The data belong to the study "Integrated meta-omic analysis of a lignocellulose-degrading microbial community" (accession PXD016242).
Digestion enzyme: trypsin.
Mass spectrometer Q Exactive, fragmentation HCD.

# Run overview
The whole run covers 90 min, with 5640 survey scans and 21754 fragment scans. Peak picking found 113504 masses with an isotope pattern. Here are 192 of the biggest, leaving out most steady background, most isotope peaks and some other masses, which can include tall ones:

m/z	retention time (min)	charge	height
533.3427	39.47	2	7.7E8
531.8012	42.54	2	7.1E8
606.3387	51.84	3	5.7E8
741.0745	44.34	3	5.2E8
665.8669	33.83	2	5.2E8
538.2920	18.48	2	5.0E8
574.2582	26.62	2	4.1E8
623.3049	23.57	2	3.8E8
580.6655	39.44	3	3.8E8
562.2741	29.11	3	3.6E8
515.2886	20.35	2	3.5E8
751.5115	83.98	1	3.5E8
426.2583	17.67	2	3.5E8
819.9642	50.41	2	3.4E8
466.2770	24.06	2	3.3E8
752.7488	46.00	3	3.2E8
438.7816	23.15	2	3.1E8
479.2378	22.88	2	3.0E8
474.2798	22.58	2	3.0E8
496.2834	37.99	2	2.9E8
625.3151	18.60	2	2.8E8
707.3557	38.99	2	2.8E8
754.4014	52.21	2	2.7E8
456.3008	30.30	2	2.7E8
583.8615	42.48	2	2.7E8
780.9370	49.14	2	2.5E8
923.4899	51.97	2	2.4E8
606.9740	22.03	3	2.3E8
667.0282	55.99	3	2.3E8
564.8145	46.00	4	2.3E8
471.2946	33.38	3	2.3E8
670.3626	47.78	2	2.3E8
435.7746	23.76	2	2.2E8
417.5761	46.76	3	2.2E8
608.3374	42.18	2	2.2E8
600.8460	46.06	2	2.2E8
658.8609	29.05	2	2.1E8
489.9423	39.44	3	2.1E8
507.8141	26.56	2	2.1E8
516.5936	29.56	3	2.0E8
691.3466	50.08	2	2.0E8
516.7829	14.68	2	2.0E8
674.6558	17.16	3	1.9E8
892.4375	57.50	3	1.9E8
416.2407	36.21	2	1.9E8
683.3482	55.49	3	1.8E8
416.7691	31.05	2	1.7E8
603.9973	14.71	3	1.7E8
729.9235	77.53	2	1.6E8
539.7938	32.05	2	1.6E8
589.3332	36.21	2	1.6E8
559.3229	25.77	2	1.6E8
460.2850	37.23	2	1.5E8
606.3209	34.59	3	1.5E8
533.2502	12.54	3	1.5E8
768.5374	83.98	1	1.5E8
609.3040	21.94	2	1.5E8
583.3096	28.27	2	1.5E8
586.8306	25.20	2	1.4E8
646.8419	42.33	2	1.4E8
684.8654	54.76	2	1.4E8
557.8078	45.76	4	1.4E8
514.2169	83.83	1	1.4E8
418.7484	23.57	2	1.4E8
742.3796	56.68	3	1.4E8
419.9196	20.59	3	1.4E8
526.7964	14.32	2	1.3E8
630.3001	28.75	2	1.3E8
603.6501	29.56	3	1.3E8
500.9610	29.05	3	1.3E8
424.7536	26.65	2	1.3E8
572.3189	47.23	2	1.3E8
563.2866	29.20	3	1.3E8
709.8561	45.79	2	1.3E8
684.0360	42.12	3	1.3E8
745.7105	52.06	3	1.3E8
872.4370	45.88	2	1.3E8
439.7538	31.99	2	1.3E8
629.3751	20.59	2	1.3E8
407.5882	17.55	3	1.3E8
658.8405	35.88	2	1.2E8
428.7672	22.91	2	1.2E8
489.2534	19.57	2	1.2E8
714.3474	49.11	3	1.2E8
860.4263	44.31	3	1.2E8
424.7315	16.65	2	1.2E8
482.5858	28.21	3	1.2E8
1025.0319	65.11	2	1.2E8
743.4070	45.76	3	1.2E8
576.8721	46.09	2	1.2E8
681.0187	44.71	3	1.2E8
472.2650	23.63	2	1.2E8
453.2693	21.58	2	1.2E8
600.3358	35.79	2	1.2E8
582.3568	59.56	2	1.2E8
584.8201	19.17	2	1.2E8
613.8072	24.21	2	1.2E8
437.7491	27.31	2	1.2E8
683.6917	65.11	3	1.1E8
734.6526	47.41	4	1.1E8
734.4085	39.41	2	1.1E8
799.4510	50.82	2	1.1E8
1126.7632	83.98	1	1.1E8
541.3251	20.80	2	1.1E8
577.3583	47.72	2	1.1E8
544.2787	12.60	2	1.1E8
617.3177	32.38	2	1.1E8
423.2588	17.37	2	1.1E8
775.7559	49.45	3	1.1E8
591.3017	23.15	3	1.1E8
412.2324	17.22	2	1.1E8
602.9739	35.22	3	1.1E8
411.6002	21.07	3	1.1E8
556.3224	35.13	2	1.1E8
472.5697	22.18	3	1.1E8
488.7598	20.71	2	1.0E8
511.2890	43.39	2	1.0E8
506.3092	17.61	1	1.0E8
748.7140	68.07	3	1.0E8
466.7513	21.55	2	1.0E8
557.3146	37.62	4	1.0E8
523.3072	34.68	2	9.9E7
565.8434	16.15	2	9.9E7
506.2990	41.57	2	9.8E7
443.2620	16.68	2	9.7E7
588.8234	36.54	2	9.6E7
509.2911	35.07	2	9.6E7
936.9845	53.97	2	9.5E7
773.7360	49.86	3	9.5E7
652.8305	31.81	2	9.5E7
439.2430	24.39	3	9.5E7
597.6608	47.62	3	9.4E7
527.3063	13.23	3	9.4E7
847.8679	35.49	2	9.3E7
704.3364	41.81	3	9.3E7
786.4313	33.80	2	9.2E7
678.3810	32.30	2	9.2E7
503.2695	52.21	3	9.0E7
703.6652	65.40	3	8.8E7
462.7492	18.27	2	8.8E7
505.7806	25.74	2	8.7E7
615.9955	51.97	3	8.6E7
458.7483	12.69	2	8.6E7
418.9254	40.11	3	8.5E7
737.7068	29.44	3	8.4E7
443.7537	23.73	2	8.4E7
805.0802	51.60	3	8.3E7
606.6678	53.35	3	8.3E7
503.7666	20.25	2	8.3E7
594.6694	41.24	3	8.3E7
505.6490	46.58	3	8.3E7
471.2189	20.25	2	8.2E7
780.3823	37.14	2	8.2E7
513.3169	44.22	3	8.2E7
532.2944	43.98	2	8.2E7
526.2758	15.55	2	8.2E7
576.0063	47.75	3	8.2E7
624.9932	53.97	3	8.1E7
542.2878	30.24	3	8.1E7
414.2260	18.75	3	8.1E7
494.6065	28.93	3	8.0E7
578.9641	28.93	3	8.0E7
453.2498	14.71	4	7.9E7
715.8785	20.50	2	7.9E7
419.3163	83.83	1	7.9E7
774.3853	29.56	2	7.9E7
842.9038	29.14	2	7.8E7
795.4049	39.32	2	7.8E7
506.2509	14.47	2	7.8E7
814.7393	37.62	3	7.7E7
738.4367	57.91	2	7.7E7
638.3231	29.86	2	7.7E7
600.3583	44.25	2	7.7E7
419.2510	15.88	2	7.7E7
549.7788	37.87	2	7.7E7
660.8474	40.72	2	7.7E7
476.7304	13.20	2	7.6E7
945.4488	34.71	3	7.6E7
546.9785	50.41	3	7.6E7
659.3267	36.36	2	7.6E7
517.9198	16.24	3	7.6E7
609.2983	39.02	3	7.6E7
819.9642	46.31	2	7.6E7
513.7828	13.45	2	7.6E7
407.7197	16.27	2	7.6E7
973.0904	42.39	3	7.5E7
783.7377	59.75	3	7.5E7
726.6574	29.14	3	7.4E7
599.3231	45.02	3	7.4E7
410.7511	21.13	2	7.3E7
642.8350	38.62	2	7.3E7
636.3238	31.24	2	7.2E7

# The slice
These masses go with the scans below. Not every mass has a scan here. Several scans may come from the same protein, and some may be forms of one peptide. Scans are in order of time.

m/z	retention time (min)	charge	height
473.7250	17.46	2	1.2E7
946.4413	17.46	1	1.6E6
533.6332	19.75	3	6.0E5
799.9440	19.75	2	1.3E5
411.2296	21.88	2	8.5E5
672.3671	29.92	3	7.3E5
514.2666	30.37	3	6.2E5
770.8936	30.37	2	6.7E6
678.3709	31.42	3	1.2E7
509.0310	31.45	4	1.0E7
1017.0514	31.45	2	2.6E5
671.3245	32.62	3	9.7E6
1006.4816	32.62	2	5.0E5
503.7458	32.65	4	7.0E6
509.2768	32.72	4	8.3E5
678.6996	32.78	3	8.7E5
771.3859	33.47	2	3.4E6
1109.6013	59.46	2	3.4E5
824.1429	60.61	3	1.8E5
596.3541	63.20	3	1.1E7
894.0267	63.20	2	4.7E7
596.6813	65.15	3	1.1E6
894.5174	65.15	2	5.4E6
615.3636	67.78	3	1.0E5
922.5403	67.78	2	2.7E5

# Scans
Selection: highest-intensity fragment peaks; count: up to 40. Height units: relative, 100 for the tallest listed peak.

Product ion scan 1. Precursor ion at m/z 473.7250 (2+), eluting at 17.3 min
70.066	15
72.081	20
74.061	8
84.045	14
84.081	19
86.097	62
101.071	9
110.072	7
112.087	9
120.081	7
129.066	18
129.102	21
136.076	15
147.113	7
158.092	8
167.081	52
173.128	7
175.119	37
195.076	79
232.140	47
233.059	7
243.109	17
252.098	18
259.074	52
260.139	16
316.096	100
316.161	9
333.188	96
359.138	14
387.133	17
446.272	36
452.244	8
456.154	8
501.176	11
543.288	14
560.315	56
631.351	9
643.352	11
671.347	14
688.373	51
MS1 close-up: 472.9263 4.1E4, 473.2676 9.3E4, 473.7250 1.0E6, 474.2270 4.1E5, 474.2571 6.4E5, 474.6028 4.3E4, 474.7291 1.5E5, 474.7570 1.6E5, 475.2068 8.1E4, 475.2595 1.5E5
Match: [Gln->pyro-Glu]-QM[Oxidation]GANITGR
Confidence: 99%
Source protein: 3-phosphoshikimate 1-carboxyvinyltransferase (aroA, A3DGD9, Acetivibrio thermocellus)
Peak assignments: 74.061 is imm T | 84.045 is a(1) | 86.097 is imm L/I | 101.071 is imm Q | 112.087 is imm R-NH3 | 129.066 is internal GA | 158.092 is y(1)-NH3 | 175.119 is y(1) | 195.076 is b(2)-CH4SO | 232.140 is y(2) | 243.109 is internal GAN | 252.098 is b(3)-CH4SO | 259.074 is b(2) | 316.096 is b(3) | 316.161 is y(3)-NH3 | 333.188 is y(3) | 359.138 is a(4) | 387.133 is b(4) | 446.272 is y(4) | 501.176 is b(5) | 543.288 is y(5)-NH3 | 560.315 is y(5) | 631.351 is y(6) | 671.347 is y(7)-NH3 | 688.373 is y(7)

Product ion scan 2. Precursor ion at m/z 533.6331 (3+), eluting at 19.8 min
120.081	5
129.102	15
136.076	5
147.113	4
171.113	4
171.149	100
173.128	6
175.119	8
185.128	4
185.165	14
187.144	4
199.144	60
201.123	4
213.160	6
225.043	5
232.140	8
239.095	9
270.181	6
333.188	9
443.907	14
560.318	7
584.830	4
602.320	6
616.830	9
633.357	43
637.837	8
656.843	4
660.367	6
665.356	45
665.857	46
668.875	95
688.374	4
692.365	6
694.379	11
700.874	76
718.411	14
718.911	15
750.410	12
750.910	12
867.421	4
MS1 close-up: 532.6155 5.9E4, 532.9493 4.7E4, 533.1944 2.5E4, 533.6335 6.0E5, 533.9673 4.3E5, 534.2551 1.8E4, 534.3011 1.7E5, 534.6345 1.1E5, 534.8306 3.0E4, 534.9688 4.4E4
Against scan 1, this peptide measures about 652.44 Da heavier. The peaks in common include that scan's y(1), y(2), y(3), y(5) and y(7).
Match: VVAPLRQM[Oxidation]GANITGR
Confidence: 99%
Source protein: 3-phosphoshikimate 1-carboxyvinyltransferase (aroA, A3DGD9, Acetivibrio thermocellus)
Peak assignments: 171.113 is internal VA | 171.149 is a(2) | 175.119 is y(1) | 199.144 is b(2) | 232.140 is y(2) | 270.181 is b(3) | 333.188 is y(3) | 443.907 is y(12)+++ | 560.318 is y(5) | 584.830 is y(11)-CH4SO++ | 616.830 is y(11)++ | 633.357 is y(12)-CH4SO++ | 656.843 is y(12)-NH3++ | 665.356 is y(12)++ | 665.857 is y(12)++ isotope | 668.875 is y(13)-CH4SO++ | 688.374 is y(7) | 692.365 is y(13)-NH3++ | 700.874 is y(13)++ | 718.411 is y(14)-CH4SO++ | 718.911 is y(14)-CH4SO++ isotope | 750.410 is y(14)++ | 750.910 is y(14)++ isotope

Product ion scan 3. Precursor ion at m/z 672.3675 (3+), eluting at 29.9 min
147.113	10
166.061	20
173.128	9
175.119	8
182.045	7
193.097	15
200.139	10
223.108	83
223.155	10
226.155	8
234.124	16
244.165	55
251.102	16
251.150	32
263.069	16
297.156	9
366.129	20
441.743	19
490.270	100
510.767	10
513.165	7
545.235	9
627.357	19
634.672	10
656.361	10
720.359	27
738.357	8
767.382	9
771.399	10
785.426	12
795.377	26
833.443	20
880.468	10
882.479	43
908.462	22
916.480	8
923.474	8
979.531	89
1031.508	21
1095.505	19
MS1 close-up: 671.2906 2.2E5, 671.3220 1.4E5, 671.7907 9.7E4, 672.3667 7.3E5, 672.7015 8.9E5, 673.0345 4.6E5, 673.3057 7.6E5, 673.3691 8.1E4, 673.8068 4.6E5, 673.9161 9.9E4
Match: IHGN[Ammonia-loss]GLYGLKPPSAPLNAGR
Confidence: 35%
Alternative assignments: something unlisted, 65%
Source protein: 3-phosphoshikimate 1-carboxyvinyltransferase (aroA, A3DGD9, Acetivibrio thermocellus), if the peptide is right
Peak assignments: 175.119 is y(1) | 223.155 is a(2) | 226.155 is internal KP | 251.150 is b(2) | 441.743 is y(9)++ | 490.270 is y(10)++ | 627.357 is y(6) | 634.672 is y(19)+++ | 738.357 is b(7) | 767.382 is a(8) | 785.426 is y(8) | 795.377 is b(8) | 880.468 is a(9) | 882.479 is y(9) | 908.462 is b(9) | 979.531 is y(10)

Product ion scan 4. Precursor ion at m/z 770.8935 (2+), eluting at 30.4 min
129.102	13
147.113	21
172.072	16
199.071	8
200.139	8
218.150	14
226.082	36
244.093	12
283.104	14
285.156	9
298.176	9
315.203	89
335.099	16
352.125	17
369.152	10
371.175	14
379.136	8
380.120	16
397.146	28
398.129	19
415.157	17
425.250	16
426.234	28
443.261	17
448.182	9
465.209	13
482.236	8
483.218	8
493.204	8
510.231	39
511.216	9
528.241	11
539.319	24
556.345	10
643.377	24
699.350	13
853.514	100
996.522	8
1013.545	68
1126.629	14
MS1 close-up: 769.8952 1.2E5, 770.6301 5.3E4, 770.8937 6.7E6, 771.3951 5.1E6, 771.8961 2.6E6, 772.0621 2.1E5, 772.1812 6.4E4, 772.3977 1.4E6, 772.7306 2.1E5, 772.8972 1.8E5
Match: ENGNIC[Carbamidomethyl]PLSIQPAK
Confidence: 99%
Source protein: 3-phosphoshikimate 1-carboxyvinyltransferase (aroA, A3DGD9, Acetivibrio thermocellus)
Peak assignments: 129.102 is y(1)-H2O | 147.113 is y(1) | 172.072 is internal NG | 200.139 is y(2)-H2O | 218.150 is y(2) | 226.082 is b(2)-H2O | 244.093 is b(2) | 283.104 is b(3)-H2O | 285.156 is internal GNI | 298.176 is y(3)-NH3 | 315.203 is y(3) | 371.175 is internal IC[Carbamidomethyl]P | 397.146 is b(4)-H2O | 398.129 is b(4)-NH3 | 415.157 is b(4) | 425.250 is y(4)-H2O | 426.234 is y(4)-NH3 | 443.261 is y(4) | 510.231 is b(5)-H2O | 511.216 is b(5)-NH3 | 528.241 is b(5) | 539.319 is y(5)-NH3 | 556.345 is y(5) | 643.377 is y(6) | 853.514 is y(8) | 996.522 is y(9)-NH3 | 1013.545 is y(9) | 1126.629 is y(10)

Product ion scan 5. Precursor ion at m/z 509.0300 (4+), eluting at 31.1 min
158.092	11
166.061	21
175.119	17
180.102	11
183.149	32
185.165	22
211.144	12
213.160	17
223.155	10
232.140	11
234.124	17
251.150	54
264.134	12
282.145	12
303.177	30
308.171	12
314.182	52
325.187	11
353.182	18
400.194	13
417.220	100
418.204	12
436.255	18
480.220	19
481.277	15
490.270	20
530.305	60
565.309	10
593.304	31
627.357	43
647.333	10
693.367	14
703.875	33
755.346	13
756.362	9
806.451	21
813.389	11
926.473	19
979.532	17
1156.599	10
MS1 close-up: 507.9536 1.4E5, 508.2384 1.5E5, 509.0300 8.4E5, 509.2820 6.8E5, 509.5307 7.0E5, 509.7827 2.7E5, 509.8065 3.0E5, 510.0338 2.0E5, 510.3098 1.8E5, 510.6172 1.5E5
Match: IHGN[Deamidated]GLYGLKPPSAPLNAGR
Confidence: 95%
Source protein: 3-phosphoshikimate 1-carboxyvinyltransferase (aroA, A3DGD9, Acetivibrio thermocellus)
Peak assignments: 158.092 is y(1)-NH3 | 175.119 is y(1) | 183.149 is internal PL-CO | 211.144 is internal PL | 223.155 is a(2) | 232.140 is y(2) | 251.150 is b(2) | 264.134 is internal PPS-H2O | 282.145 is internal PPS | 303.177 is y(3) | 308.171 is b(3) | 314.182 is y(6)++ | 325.187 is internal PLN | 353.182 is internal PPSA | 400.194 is y(4)-NH3 | 417.220 is y(4) | 480.220 is b(5) | 490.270 is y(10)++ | 530.305 is y(5) | 565.309 is a(6) | 593.304 is b(6) | 627.357 is y(6) | 703.875 is b(14)++ | 756.362 is b(7) | 813.389 is b(8) | 926.473 is b(9) | 979.532 is y(10)

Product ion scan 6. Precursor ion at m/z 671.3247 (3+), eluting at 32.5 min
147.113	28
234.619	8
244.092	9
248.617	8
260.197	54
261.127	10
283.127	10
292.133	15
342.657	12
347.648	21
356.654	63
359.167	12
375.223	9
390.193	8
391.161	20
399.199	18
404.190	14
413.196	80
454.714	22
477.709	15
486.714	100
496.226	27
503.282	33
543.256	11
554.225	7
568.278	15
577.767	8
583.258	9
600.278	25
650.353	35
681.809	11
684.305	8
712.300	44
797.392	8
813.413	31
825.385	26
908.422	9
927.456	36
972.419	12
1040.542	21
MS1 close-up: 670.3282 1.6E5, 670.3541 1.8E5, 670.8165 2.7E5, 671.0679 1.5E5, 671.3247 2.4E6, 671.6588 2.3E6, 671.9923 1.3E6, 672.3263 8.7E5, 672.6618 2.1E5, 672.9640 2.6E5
Match: SRDHSELM[Oxidation]LNYFGADIK
Confidence: 99%
Source protein: 3-phosphoshikimate 1-carboxyvinyltransferase (aroA, A3DGD9, Acetivibrio thermocellus)
Peak assignments: 147.113 is y(1) | 244.092 is internal GAD | 248.617 is b(4)++ | 260.197 is y(2) | 261.127 is internal LM[Oxidation] | 283.127 is b(5)-H2O++ | 292.133 is b(5)++ | 347.648 is b(6)-H2O++ | 356.654 is b(6)++ | 359.167 is b(3) | 375.223 is y(3) | 391.161 is internal FGAD | 404.190 is b(7)-H2O++ | 413.196 is b(7)++ | 477.709 is b(8)-H2O++ | 486.714 is b(8)++ | 496.226 is b(4) | 503.282 is y(5) | 543.256 is b(9)++ | 583.258 is b(5) | 600.278 is b(10)++ | 650.353 is y(6) | 681.809 is b(11)++ | 684.305 is a(6) | 712.300 is b(6) | 797.392 is a(7) | 813.413 is y(7) | 825.385 is b(7) | 908.422 is b(8)-CH4SO | 927.456 is y(8) | 972.419 is b(8) | 1040.542 is y(9)

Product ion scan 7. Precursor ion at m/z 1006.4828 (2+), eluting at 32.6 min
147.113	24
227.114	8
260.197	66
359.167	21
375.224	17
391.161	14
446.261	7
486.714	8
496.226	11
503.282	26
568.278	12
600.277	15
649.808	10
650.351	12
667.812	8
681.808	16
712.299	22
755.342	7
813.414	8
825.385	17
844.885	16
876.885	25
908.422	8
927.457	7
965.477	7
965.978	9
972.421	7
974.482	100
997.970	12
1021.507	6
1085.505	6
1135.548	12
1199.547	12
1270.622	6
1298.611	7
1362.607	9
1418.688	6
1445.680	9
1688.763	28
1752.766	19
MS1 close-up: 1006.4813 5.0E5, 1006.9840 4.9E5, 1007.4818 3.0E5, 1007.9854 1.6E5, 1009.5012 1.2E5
Same neutral mass as scan 6, at another charge and at about the same time. Recurring here: scan 6's b(11)++, y(1), y(2), y(3), y(5), y(6), y(7) and y(8).
Match: SRDHSELM[Oxidation]LNYFGADIK
Confidence: 99%
Source protein: 3-phosphoshikimate 1-carboxyvinyltransferase (aroA, A3DGD9, Acetivibrio thermocellus)
Peak assignments: 147.113 is y(1) | 227.114 is b(2)-NH3 | 260.197 is y(2) | 359.167 is b(3) | 375.224 is y(3) | 391.161 is internal FGAD | 446.261 is y(4) | 486.714 is b(8)++ | 496.226 is b(4) | 503.282 is y(5) | 600.277 is b(10)++ | 650.351 is y(6) | 681.808 is b(11)++ | 712.299 is b(6) | 755.342 is b(12)++ | 813.414 is y(7) | 825.385 is b(7) | 876.885 is b(15)++ | 908.422 is b(8)-CH4SO | 927.457 is y(8) | 972.421 is b(8) | 974.482 is p-CH4SO++ | 997.970 is p-NH3++ | 1021.507 is b(9)-CH4SO | 1085.505 is b(9) | 1135.548 is b(10)-CH4SO | 1199.547 is b(10) | 1298.611 is b(11)-CH4SO | 1362.607 is b(11) | 1445.680 is b(12)-CH4SO | 1688.763 is b(15)-CH4SO | 1752.766 is b(15)

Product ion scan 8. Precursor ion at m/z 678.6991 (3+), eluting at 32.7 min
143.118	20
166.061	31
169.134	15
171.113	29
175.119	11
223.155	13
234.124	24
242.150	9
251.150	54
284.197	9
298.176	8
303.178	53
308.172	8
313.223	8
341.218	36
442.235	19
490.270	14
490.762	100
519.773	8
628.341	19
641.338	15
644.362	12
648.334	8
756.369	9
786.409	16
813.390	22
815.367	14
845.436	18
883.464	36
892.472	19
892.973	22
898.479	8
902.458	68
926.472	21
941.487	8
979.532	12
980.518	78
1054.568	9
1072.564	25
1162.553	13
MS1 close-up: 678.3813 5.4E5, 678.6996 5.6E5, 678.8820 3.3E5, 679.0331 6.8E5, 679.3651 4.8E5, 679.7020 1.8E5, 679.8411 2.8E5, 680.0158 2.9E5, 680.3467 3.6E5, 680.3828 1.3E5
Against scan 5, the neutral mass is about 0.98 Da heavier. The peaks in common include that scan's b(2), b(3), b(7), b(8), b(9), y(1) and y(3). Shifted by that mass, divided by the ion's charge: scan 5's y(6) to 628.341, y(10) to 980.518, y(10)++ to 490.762.
Match: IHGN[Deamidated]GLYGLKPPSAPLN[Deamidated]AGR
Confidence: 90%
Source protein: 3-phosphoshikimate 1-carboxyvinyltransferase (aroA, A3DGD9, Acetivibrio thermocellus)
Peak assignments: 143.118 is internal GL-CO | 171.113 is internal GL | 175.119 is y(1) | 223.155 is a(2) | 251.150 is b(2) | 303.178 is y(3) | 308.172 is b(3) | 442.235 is y(9)++ | 490.762 is y(10)++ | 628.341 is y(6) | 756.369 is b(7) | 786.409 is y(8) | 813.390 is b(8) | 883.464 is y(9) | 892.472 is y(18)++ | 892.973 is b(18)-H2O++ | 898.479 is a(9) | 926.472 is b(9) | 980.518 is y(10) | 1054.568 is b(10)

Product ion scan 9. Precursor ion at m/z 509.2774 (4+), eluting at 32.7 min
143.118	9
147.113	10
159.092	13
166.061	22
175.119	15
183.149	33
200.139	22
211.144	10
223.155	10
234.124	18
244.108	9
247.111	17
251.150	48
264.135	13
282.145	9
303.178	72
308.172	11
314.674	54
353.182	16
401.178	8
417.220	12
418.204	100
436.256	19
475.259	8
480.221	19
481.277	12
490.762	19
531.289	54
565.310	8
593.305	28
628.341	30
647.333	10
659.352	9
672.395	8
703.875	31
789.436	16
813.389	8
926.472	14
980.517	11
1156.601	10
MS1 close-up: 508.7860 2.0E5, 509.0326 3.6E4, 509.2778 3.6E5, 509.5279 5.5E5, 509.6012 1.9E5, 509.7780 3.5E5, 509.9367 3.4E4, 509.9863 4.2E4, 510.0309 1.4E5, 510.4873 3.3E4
Same neutral mass as scan 8, in a different charge state and at about the same time. Recurring here: scan 8's b(3), b(8), b(9), y(1), y(3), y(6), y(10) and y(10)++.
Match: IHGN[Deamidated]GLYGLKPPSAPLN[Deamidated]AGR
Confidence: 95%
Source protein: 3-phosphoshikimate 1-carboxyvinyltransferase (aroA, A3DGD9, Acetivibrio thermocellus)
Peak assignments: 175.119 is y(1) | 183.149 is internal PL-CO | 211.144 is internal PL | 223.155 is a(2) | 251.150 is b(2) | 264.135 is internal PPS-H2O | 282.145 is internal PPS | 303.178 is y(3) | 308.172 is b(3) | 314.674 is y(6)++ | 353.182 is internal PPSA | 401.178 is y(4)-NH3 | 418.204 is y(4) | 480.221 is b(5) | 490.762 is y(10)++ | 531.289 is y(5) | 565.310 is a(6) | 593.305 is b(6) | 628.341 is y(6) | 659.352 is b(13)-H2O++ | 703.875 is b(14)++ | 813.389 is b(8) | 926.472 is b(9) | 980.517 is y(10)

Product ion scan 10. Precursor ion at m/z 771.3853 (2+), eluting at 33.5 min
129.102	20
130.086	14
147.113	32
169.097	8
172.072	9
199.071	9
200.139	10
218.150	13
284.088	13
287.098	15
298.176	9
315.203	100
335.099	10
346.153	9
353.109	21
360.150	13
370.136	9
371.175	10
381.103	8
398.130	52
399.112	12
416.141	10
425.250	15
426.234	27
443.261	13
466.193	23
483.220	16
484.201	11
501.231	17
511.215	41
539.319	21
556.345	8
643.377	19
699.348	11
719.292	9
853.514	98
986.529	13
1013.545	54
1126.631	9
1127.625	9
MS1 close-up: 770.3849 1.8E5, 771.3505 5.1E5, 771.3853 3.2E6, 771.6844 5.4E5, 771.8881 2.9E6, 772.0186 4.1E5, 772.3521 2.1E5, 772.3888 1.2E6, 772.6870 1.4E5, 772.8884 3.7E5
Against scan 4, this peptide measures about 0.98 Da heavier. The peaks in common include that scan's y(2), y(3), y(4), y(5), y(6), y(8), y(9) and y(10). Shifted by that mass: scan 4's b(4) to 416.141.
Match: EN[Deamidated]GNIC[Carbamidomethyl]PLSIQPAK
Confidence: 98%
Source protein: 3-phosphoshikimate 1-carboxyvinyltransferase (aroA, A3DGD9, Acetivibrio thermocellus)
Peak assignments: 129.102 is y(1)-H2O | 130.086 is y(1)-NH3 | 147.113 is y(1) | 169.097 is internal PA | 172.072 is internal GN | 200.139 is y(2)-H2O | 218.150 is y(2) | 284.088 is b(3)-H2O | 287.098 is internal N[Deamidated]GN | 298.176 is y(3)-NH3 | 315.203 is y(3) | 371.175 is internal IC[Carbamidomethyl]P | 398.130 is b(4)-H2O | 399.112 is b(4)-NH3 | 416.141 is b(4) | 425.250 is y(4)-H2O | 426.234 is y(4)-NH3 | 443.261 is y(4) | 511.215 is b(5)-H2O | 539.319 is y(5)-NH3 | 556.345 is y(5) | 643.377 is y(6) | 853.514 is y(8) | 1013.545 is y(9) | 1126.631 is y(10) | 1127.625 is y(10) isotope

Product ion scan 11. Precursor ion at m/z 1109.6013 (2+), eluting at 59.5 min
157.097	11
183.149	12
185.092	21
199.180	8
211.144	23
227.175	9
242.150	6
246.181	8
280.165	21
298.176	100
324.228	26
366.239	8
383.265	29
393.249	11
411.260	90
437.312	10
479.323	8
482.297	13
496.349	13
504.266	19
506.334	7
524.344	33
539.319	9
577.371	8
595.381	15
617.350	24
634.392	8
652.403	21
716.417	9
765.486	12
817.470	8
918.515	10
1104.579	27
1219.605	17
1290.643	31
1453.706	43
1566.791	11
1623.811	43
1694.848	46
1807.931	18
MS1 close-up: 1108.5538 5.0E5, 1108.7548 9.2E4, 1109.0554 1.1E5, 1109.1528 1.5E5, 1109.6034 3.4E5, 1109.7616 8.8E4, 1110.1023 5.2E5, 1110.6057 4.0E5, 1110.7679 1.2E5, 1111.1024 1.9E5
Match: SPLLIAGLYADGETTVIEEVK
Confidence: 99%
Source protein: 3-phosphoshikimate 1-carboxyvinyltransferase (aroA, A3DGD9, Acetivibrio thermocellus)
Peak assignments: 157.097 is a(2) | 183.149 is internal PL-CO | 185.092 is b(2) | 199.180 is internal LL-CO | 211.144 is internal PL | 227.175 is internal LL | 242.150 is internal IAG | 246.181 is y(2) | 280.165 is b(3)-H2O | 298.176 is b(3) | 324.228 is internal PLL | 383.265 is a(4) | 393.249 is b(4)-H2O | 411.260 is b(4) | 437.312 is internal PLLI | 496.349 is a(5) | 504.266 is y(4) | 506.334 is b(5)-H2O | 524.344 is b(5) | 577.371 is b(6)-H2O | 595.381 is b(6) | 617.350 is y(5) | 634.392 is b(7)-H2O | 652.403 is b(7) | 716.417 is y(6) | 765.486 is b(8) | 817.470 is y(7) | 918.515 is y(8) | 1104.579 is y(10) | 1219.605 is y(11) | 1290.643 is y(12) | 1453.706 is y(13) | 1566.791 is y(14) | 1623.811 is y(15) | 1694.848 is y(16) | 1807.931 is y(17)

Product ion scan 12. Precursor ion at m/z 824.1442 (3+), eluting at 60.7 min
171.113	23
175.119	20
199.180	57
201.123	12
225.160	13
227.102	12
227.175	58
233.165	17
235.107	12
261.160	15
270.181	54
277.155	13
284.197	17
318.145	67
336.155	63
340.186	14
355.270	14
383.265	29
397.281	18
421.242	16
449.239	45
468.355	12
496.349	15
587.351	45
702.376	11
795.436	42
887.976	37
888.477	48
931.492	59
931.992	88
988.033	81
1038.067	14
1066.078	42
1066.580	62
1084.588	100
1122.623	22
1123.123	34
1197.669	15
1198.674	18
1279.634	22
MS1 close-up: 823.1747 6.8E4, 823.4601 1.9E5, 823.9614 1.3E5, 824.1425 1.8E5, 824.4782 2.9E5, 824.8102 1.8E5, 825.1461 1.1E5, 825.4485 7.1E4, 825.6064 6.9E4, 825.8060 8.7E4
Match: LLLGVLSGQPFSSVLTRN[Deamidated]EAVLR
Confidence: 85%
Alternative assignments: something unlisted, 15%
Source protein: 3-phosphoshikimate 1-carboxyvinyltransferase (aroA, A3DGD9, Acetivibrio thermocellus)
Peak assignments: 175.119 is y(1) | 199.180 is a(2) | 227.175 is b(2) | 270.181 is internal LGV | 284.197 is internal LLG | 383.265 is internal LLGV | 397.281 is b(4) | 468.355 is a(5) | 496.349 is b(5) | 587.351 is y(5) | 702.376 is y(6) | 795.436 is y(14)++ | 887.976 is y(16)++ | 888.477 is y(16)++ isotope | 931.492 is y(17)++ | 931.992 is y(17)++ isotope | 988.033 is y(18)++ | 1066.078 is y(20)++ | 1066.580 is y(20)++ isotope | 1122.623 is y(21)++ | 1123.123 is y(21)++ isotope

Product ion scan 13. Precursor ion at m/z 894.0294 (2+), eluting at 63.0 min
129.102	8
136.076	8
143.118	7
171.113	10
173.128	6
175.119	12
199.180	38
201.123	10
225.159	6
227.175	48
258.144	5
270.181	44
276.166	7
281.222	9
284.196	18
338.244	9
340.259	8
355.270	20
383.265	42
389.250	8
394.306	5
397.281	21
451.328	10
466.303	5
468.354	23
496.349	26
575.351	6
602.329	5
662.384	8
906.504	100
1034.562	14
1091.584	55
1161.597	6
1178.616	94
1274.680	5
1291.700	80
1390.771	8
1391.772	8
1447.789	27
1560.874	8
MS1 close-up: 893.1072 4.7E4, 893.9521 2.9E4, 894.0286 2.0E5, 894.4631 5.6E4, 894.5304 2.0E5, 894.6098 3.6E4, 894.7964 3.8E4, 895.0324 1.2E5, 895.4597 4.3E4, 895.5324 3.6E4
Relative to scan 12, the neutral mass is about 683.37 Da lighter. Shared peaks include that scan's b(2), b(4), b(5) and y(1).
Match: LLLGVLSGQPFSSVLTR
Confidence: 99%
Source protein: 3-phosphoshikimate 1-carboxyvinyltransferase (aroA, A3DGD9, Acetivibrio thermocellus)
Peak assignments: 143.118 is internal LG-CO | 171.113 is internal LG | 173.128 is internal LS-CO | 175.119 is y(1) | 199.180 is a(2) | 201.123 is internal LS | 227.175 is b(2) | 258.144 is internal LSG | 270.181 is internal LGV | 276.166 is y(2) | 284.196 is internal LLG | 340.259 is b(3) | 383.265 is internal LLGV | 389.250 is y(3) | 397.281 is b(4) | 468.354 is a(5) | 496.349 is b(5) | 575.351 is y(5) | 662.384 is y(6) | 906.504 is y(8) | 1034.562 is y(9) | 1091.584 is y(10) | 1161.597 is y(11)-NH3 | 1178.616 is y(11) | 1274.680 is y(12)-NH3 | 1291.700 is y(12) | 1390.771 is y(13) | 1391.772 is y(13) isotope | 1447.789 is y(14) | 1560.874 is y(15)

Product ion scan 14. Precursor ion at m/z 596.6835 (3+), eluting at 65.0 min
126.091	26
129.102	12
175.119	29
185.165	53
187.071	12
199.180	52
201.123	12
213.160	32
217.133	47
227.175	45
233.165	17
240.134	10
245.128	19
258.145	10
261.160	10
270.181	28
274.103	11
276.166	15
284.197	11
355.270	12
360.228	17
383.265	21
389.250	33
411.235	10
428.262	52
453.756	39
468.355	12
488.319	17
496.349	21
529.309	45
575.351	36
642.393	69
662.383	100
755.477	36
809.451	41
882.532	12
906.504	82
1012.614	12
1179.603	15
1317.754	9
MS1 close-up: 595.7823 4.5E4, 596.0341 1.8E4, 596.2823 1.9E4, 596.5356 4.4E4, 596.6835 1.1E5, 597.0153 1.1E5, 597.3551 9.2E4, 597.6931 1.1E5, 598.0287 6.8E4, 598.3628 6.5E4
Against scan 13, the neutral mass is about 0.98 Da heavier. Recurring here: that scan's b(2), b(5), y(1), y(2), y(3), y(5), y(6) and y(8). Shifted by that mass: scan 13's y(11) to 1179.603.
Match: LLLGVLSGQ[Deamidated]PFSSVLTR
Confidence: 95%
Source protein: 3-phosphoshikimate 1-carboxyvinyltransferase (aroA, A3DGD9, Acetivibrio thermocellus)
Peak assignments: 175.119 is y(1) | 185.165 is internal VL-CO | 187.071 is internal GQ[Deamidated] | 199.180 is a(2) | 201.123 is internal LS | 213.160 is internal VL | 217.133 is internal PF-CO | 227.175 is b(2) | 240.134 is internal LSG-H2O | 245.128 is internal PF | 258.145 is internal LSG | 270.181 is internal LGV | 274.103 is internal SGQ[Deamidated] | 276.166 is y(2) | 284.197 is internal LLG | 383.265 is internal LLGV | 389.250 is y(3) | 453.756 is y(8)++ | 468.355 is a(5) | 488.319 is y(4) | 496.349 is b(5) | 575.351 is y(5) | 662.383 is y(6) | 809.451 is y(7) | 882.532 is b(9) | 906.504 is y(8) | 1179.603 is y(11)

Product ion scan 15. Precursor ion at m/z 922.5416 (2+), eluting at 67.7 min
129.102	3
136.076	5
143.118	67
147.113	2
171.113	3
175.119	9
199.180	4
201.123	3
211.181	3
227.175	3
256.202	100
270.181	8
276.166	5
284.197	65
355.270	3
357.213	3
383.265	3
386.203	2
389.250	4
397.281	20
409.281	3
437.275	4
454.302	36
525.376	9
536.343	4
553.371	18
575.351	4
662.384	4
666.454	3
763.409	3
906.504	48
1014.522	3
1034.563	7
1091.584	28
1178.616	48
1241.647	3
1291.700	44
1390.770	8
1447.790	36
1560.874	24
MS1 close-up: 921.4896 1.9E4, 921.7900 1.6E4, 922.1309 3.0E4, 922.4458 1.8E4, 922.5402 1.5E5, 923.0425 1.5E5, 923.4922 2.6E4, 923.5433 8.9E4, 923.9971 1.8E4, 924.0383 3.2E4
Relative to scan 13, this peptide measures about 57.02 Da heavier. Recurring here: that scan's y(8), y(9), y(10), y(11), y(12), y(13), y(14) and y(15). Shifted by that mass: scan 13's b(2) to 284.197, b(3) to 397.281, b(4) to 454.302, b(5) to 553.371.
Match: [Carbamidomethyl]-LLLGVLSGQPFSSVLTR
Confidence: 80%
Alternative assignments: something unlisted, 20%
Source protein: 3-phosphoshikimate 1-carboxyvinyltransferase (aroA, A3DGD9, Acetivibrio thermocellus), if the peptide is right
Peak assignments: 143.118 is a(1) | 171.113 is b(1) | 175.119 is y(1) | 199.180 is internal LL-CO | 201.123 is internal LS | 227.175 is internal LL | 256.202 is a(2) | 270.181 is internal LGV | 276.166 is y(2) | 284.197 is b(2) | 357.213 is internal GVLS | 383.265 is internal LLGV | 386.203 is internal LSGQ | 389.250 is y(3) | 397.281 is b(3) | 454.302 is b(4) | 525.376 is a(5) | 553.371 is b(5) | 575.351 is y(5) | 662.384 is y(6) | 666.454 is b(6) | 906.504 is y(8) | 1034.563 is y(9) | 1091.584 is y(10) | 1178.616 is y(11) | 1291.700 is y(12) | 1390.770 is y(13) | 1447.790 is y(14) | 1560.874 is y(15)

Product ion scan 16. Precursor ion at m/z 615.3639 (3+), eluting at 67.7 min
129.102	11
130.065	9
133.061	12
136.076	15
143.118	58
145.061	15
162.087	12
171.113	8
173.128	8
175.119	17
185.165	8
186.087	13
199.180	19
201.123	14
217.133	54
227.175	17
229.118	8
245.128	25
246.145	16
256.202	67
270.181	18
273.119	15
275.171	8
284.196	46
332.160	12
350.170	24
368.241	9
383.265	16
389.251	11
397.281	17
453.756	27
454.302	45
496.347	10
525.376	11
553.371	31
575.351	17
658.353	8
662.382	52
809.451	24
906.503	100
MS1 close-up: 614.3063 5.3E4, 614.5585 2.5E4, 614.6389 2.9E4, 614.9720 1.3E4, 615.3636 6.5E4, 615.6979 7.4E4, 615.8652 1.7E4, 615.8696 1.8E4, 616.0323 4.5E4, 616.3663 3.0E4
Against scan 13, this peptide measures about 57.03 Da heavier. The peaks in common include scan 13's y(1), y(3), y(5), y(6) and y(8). Moved by the same mass: that scan's b(2) to 284.196, b(3) to 397.281, b(4) to 454.302, b(5) to 553.371.
Match: [Carbamidomethyl]-LLLGVLSGQPFSSVLTR
Confidence: 90%
Source protein: 3-phosphoshikimate 1-carboxyvinyltransferase (aroA, A3DGD9, Acetivibrio thermocellus)
Peak assignments: 143.118 is a(1) | 145.061 is internal SG | 171.113 is b(1) | 173.128 is internal LS-CO | 175.119 is y(1) | 186.087 is internal GQ | 199.180 is internal LL-CO | 201.123 is internal LS | 217.133 is internal PF-CO | 227.175 is internal LL | 245.128 is internal PF | 256.202 is a(2) | 270.181 is internal LGV | 273.119 is internal SGQ | 284.196 is b(2) | 332.160 is internal PFS | 383.265 is internal LLGV | 389.251 is y(3) | 397.281 is b(3) | 453.756 is y(8)++ | 454.302 is b(4) | 525.376 is a(5) | 553.371 is b(5) | 575.351 is y(5) | 662.382 is y(6) | 809.451 is y(7) | 906.503 is y(8)

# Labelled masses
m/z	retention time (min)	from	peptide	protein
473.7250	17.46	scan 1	[Gln->pyro-Glu]-QM[Oxidation]GANITGR	aroA
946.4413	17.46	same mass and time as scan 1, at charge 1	[Gln->pyro-Glu]-QM[Oxidation]GANITGR	aroA
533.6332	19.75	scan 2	VVAPLRQM[Oxidation]GANITGR	aroA
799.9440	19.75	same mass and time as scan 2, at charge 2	VVAPLRQM[Oxidation]GANITGR	aroA
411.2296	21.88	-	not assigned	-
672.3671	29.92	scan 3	IHGN[Ammonia-loss]GLYGLKPPSAPLNAGR (only a guess)	aroA, if the peptide is right
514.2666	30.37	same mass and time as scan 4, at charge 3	ENGNIC[Carbamidomethyl]PLSIQPAK	aroA
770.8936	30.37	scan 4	ENGNIC[Carbamidomethyl]PLSIQPAK	aroA
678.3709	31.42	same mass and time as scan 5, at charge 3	IHGN[Deamidated]GLYGLKPPSAPLNAGR	aroA
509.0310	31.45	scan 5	IHGN[Deamidated]GLYGLKPPSAPLNAGR	aroA
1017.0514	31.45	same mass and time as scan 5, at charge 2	IHGN[Deamidated]GLYGLKPPSAPLNAGR	aroA
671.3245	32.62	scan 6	SRDHSELM[Oxidation]LNYFGADIK	aroA
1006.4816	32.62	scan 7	SRDHSELM[Oxidation]LNYFGADIK	aroA
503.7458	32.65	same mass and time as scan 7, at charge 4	SRDHSELM[Oxidation]LNYFGADIK	aroA
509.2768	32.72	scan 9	IHGN[Deamidated]GLYGLKPPSAPLN[Deamidated]AGR	aroA
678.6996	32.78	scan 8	IHGN[Deamidated]GLYGLKPPSAPLN[Deamidated]AGR	aroA
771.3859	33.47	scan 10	EN[Deamidated]GNIC[Carbamidomethyl]PLSIQPAK	aroA
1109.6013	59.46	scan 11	SPLLIAGLYADGETTVIEEVK	aroA
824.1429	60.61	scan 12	LLLGVLSGQPFSSVLTRN[Deamidated]EAVLR	aroA
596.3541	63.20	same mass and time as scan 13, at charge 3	LLLGVLSGQPFSSVLTR	aroA
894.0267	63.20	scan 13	LLLGVLSGQPFSSVLTR	aroA
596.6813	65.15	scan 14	LLLGVLSGQ[Deamidated]PFSSVLTR	aroA
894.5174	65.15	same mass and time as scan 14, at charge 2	LLLGVLSGQ[Deamidated]PFSSVLTR	aroA
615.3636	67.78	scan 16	[Carbamidomethyl]-LLLGVLSGQPFSSVLTR	aroA
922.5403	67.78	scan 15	[Carbamidomethyl]-LLLGVLSGQPFSSVLTR (uncertain)	aroA, if the peptide is right

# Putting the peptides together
- Scans 1, 2, 4, 5, 6, 7, 8, 9, 10, 11, 12, 13, 14 and 16: 8 peptides of 3-phosphoshikimate 1-carboxyvinyltransferase (aroA, A3DGD9, Acetivibrio thermocellus). These scans cover residues 70-89, 96-118, 124-152 and 169-206 of its 423 residues. Scans 3 and 15 may belong here too.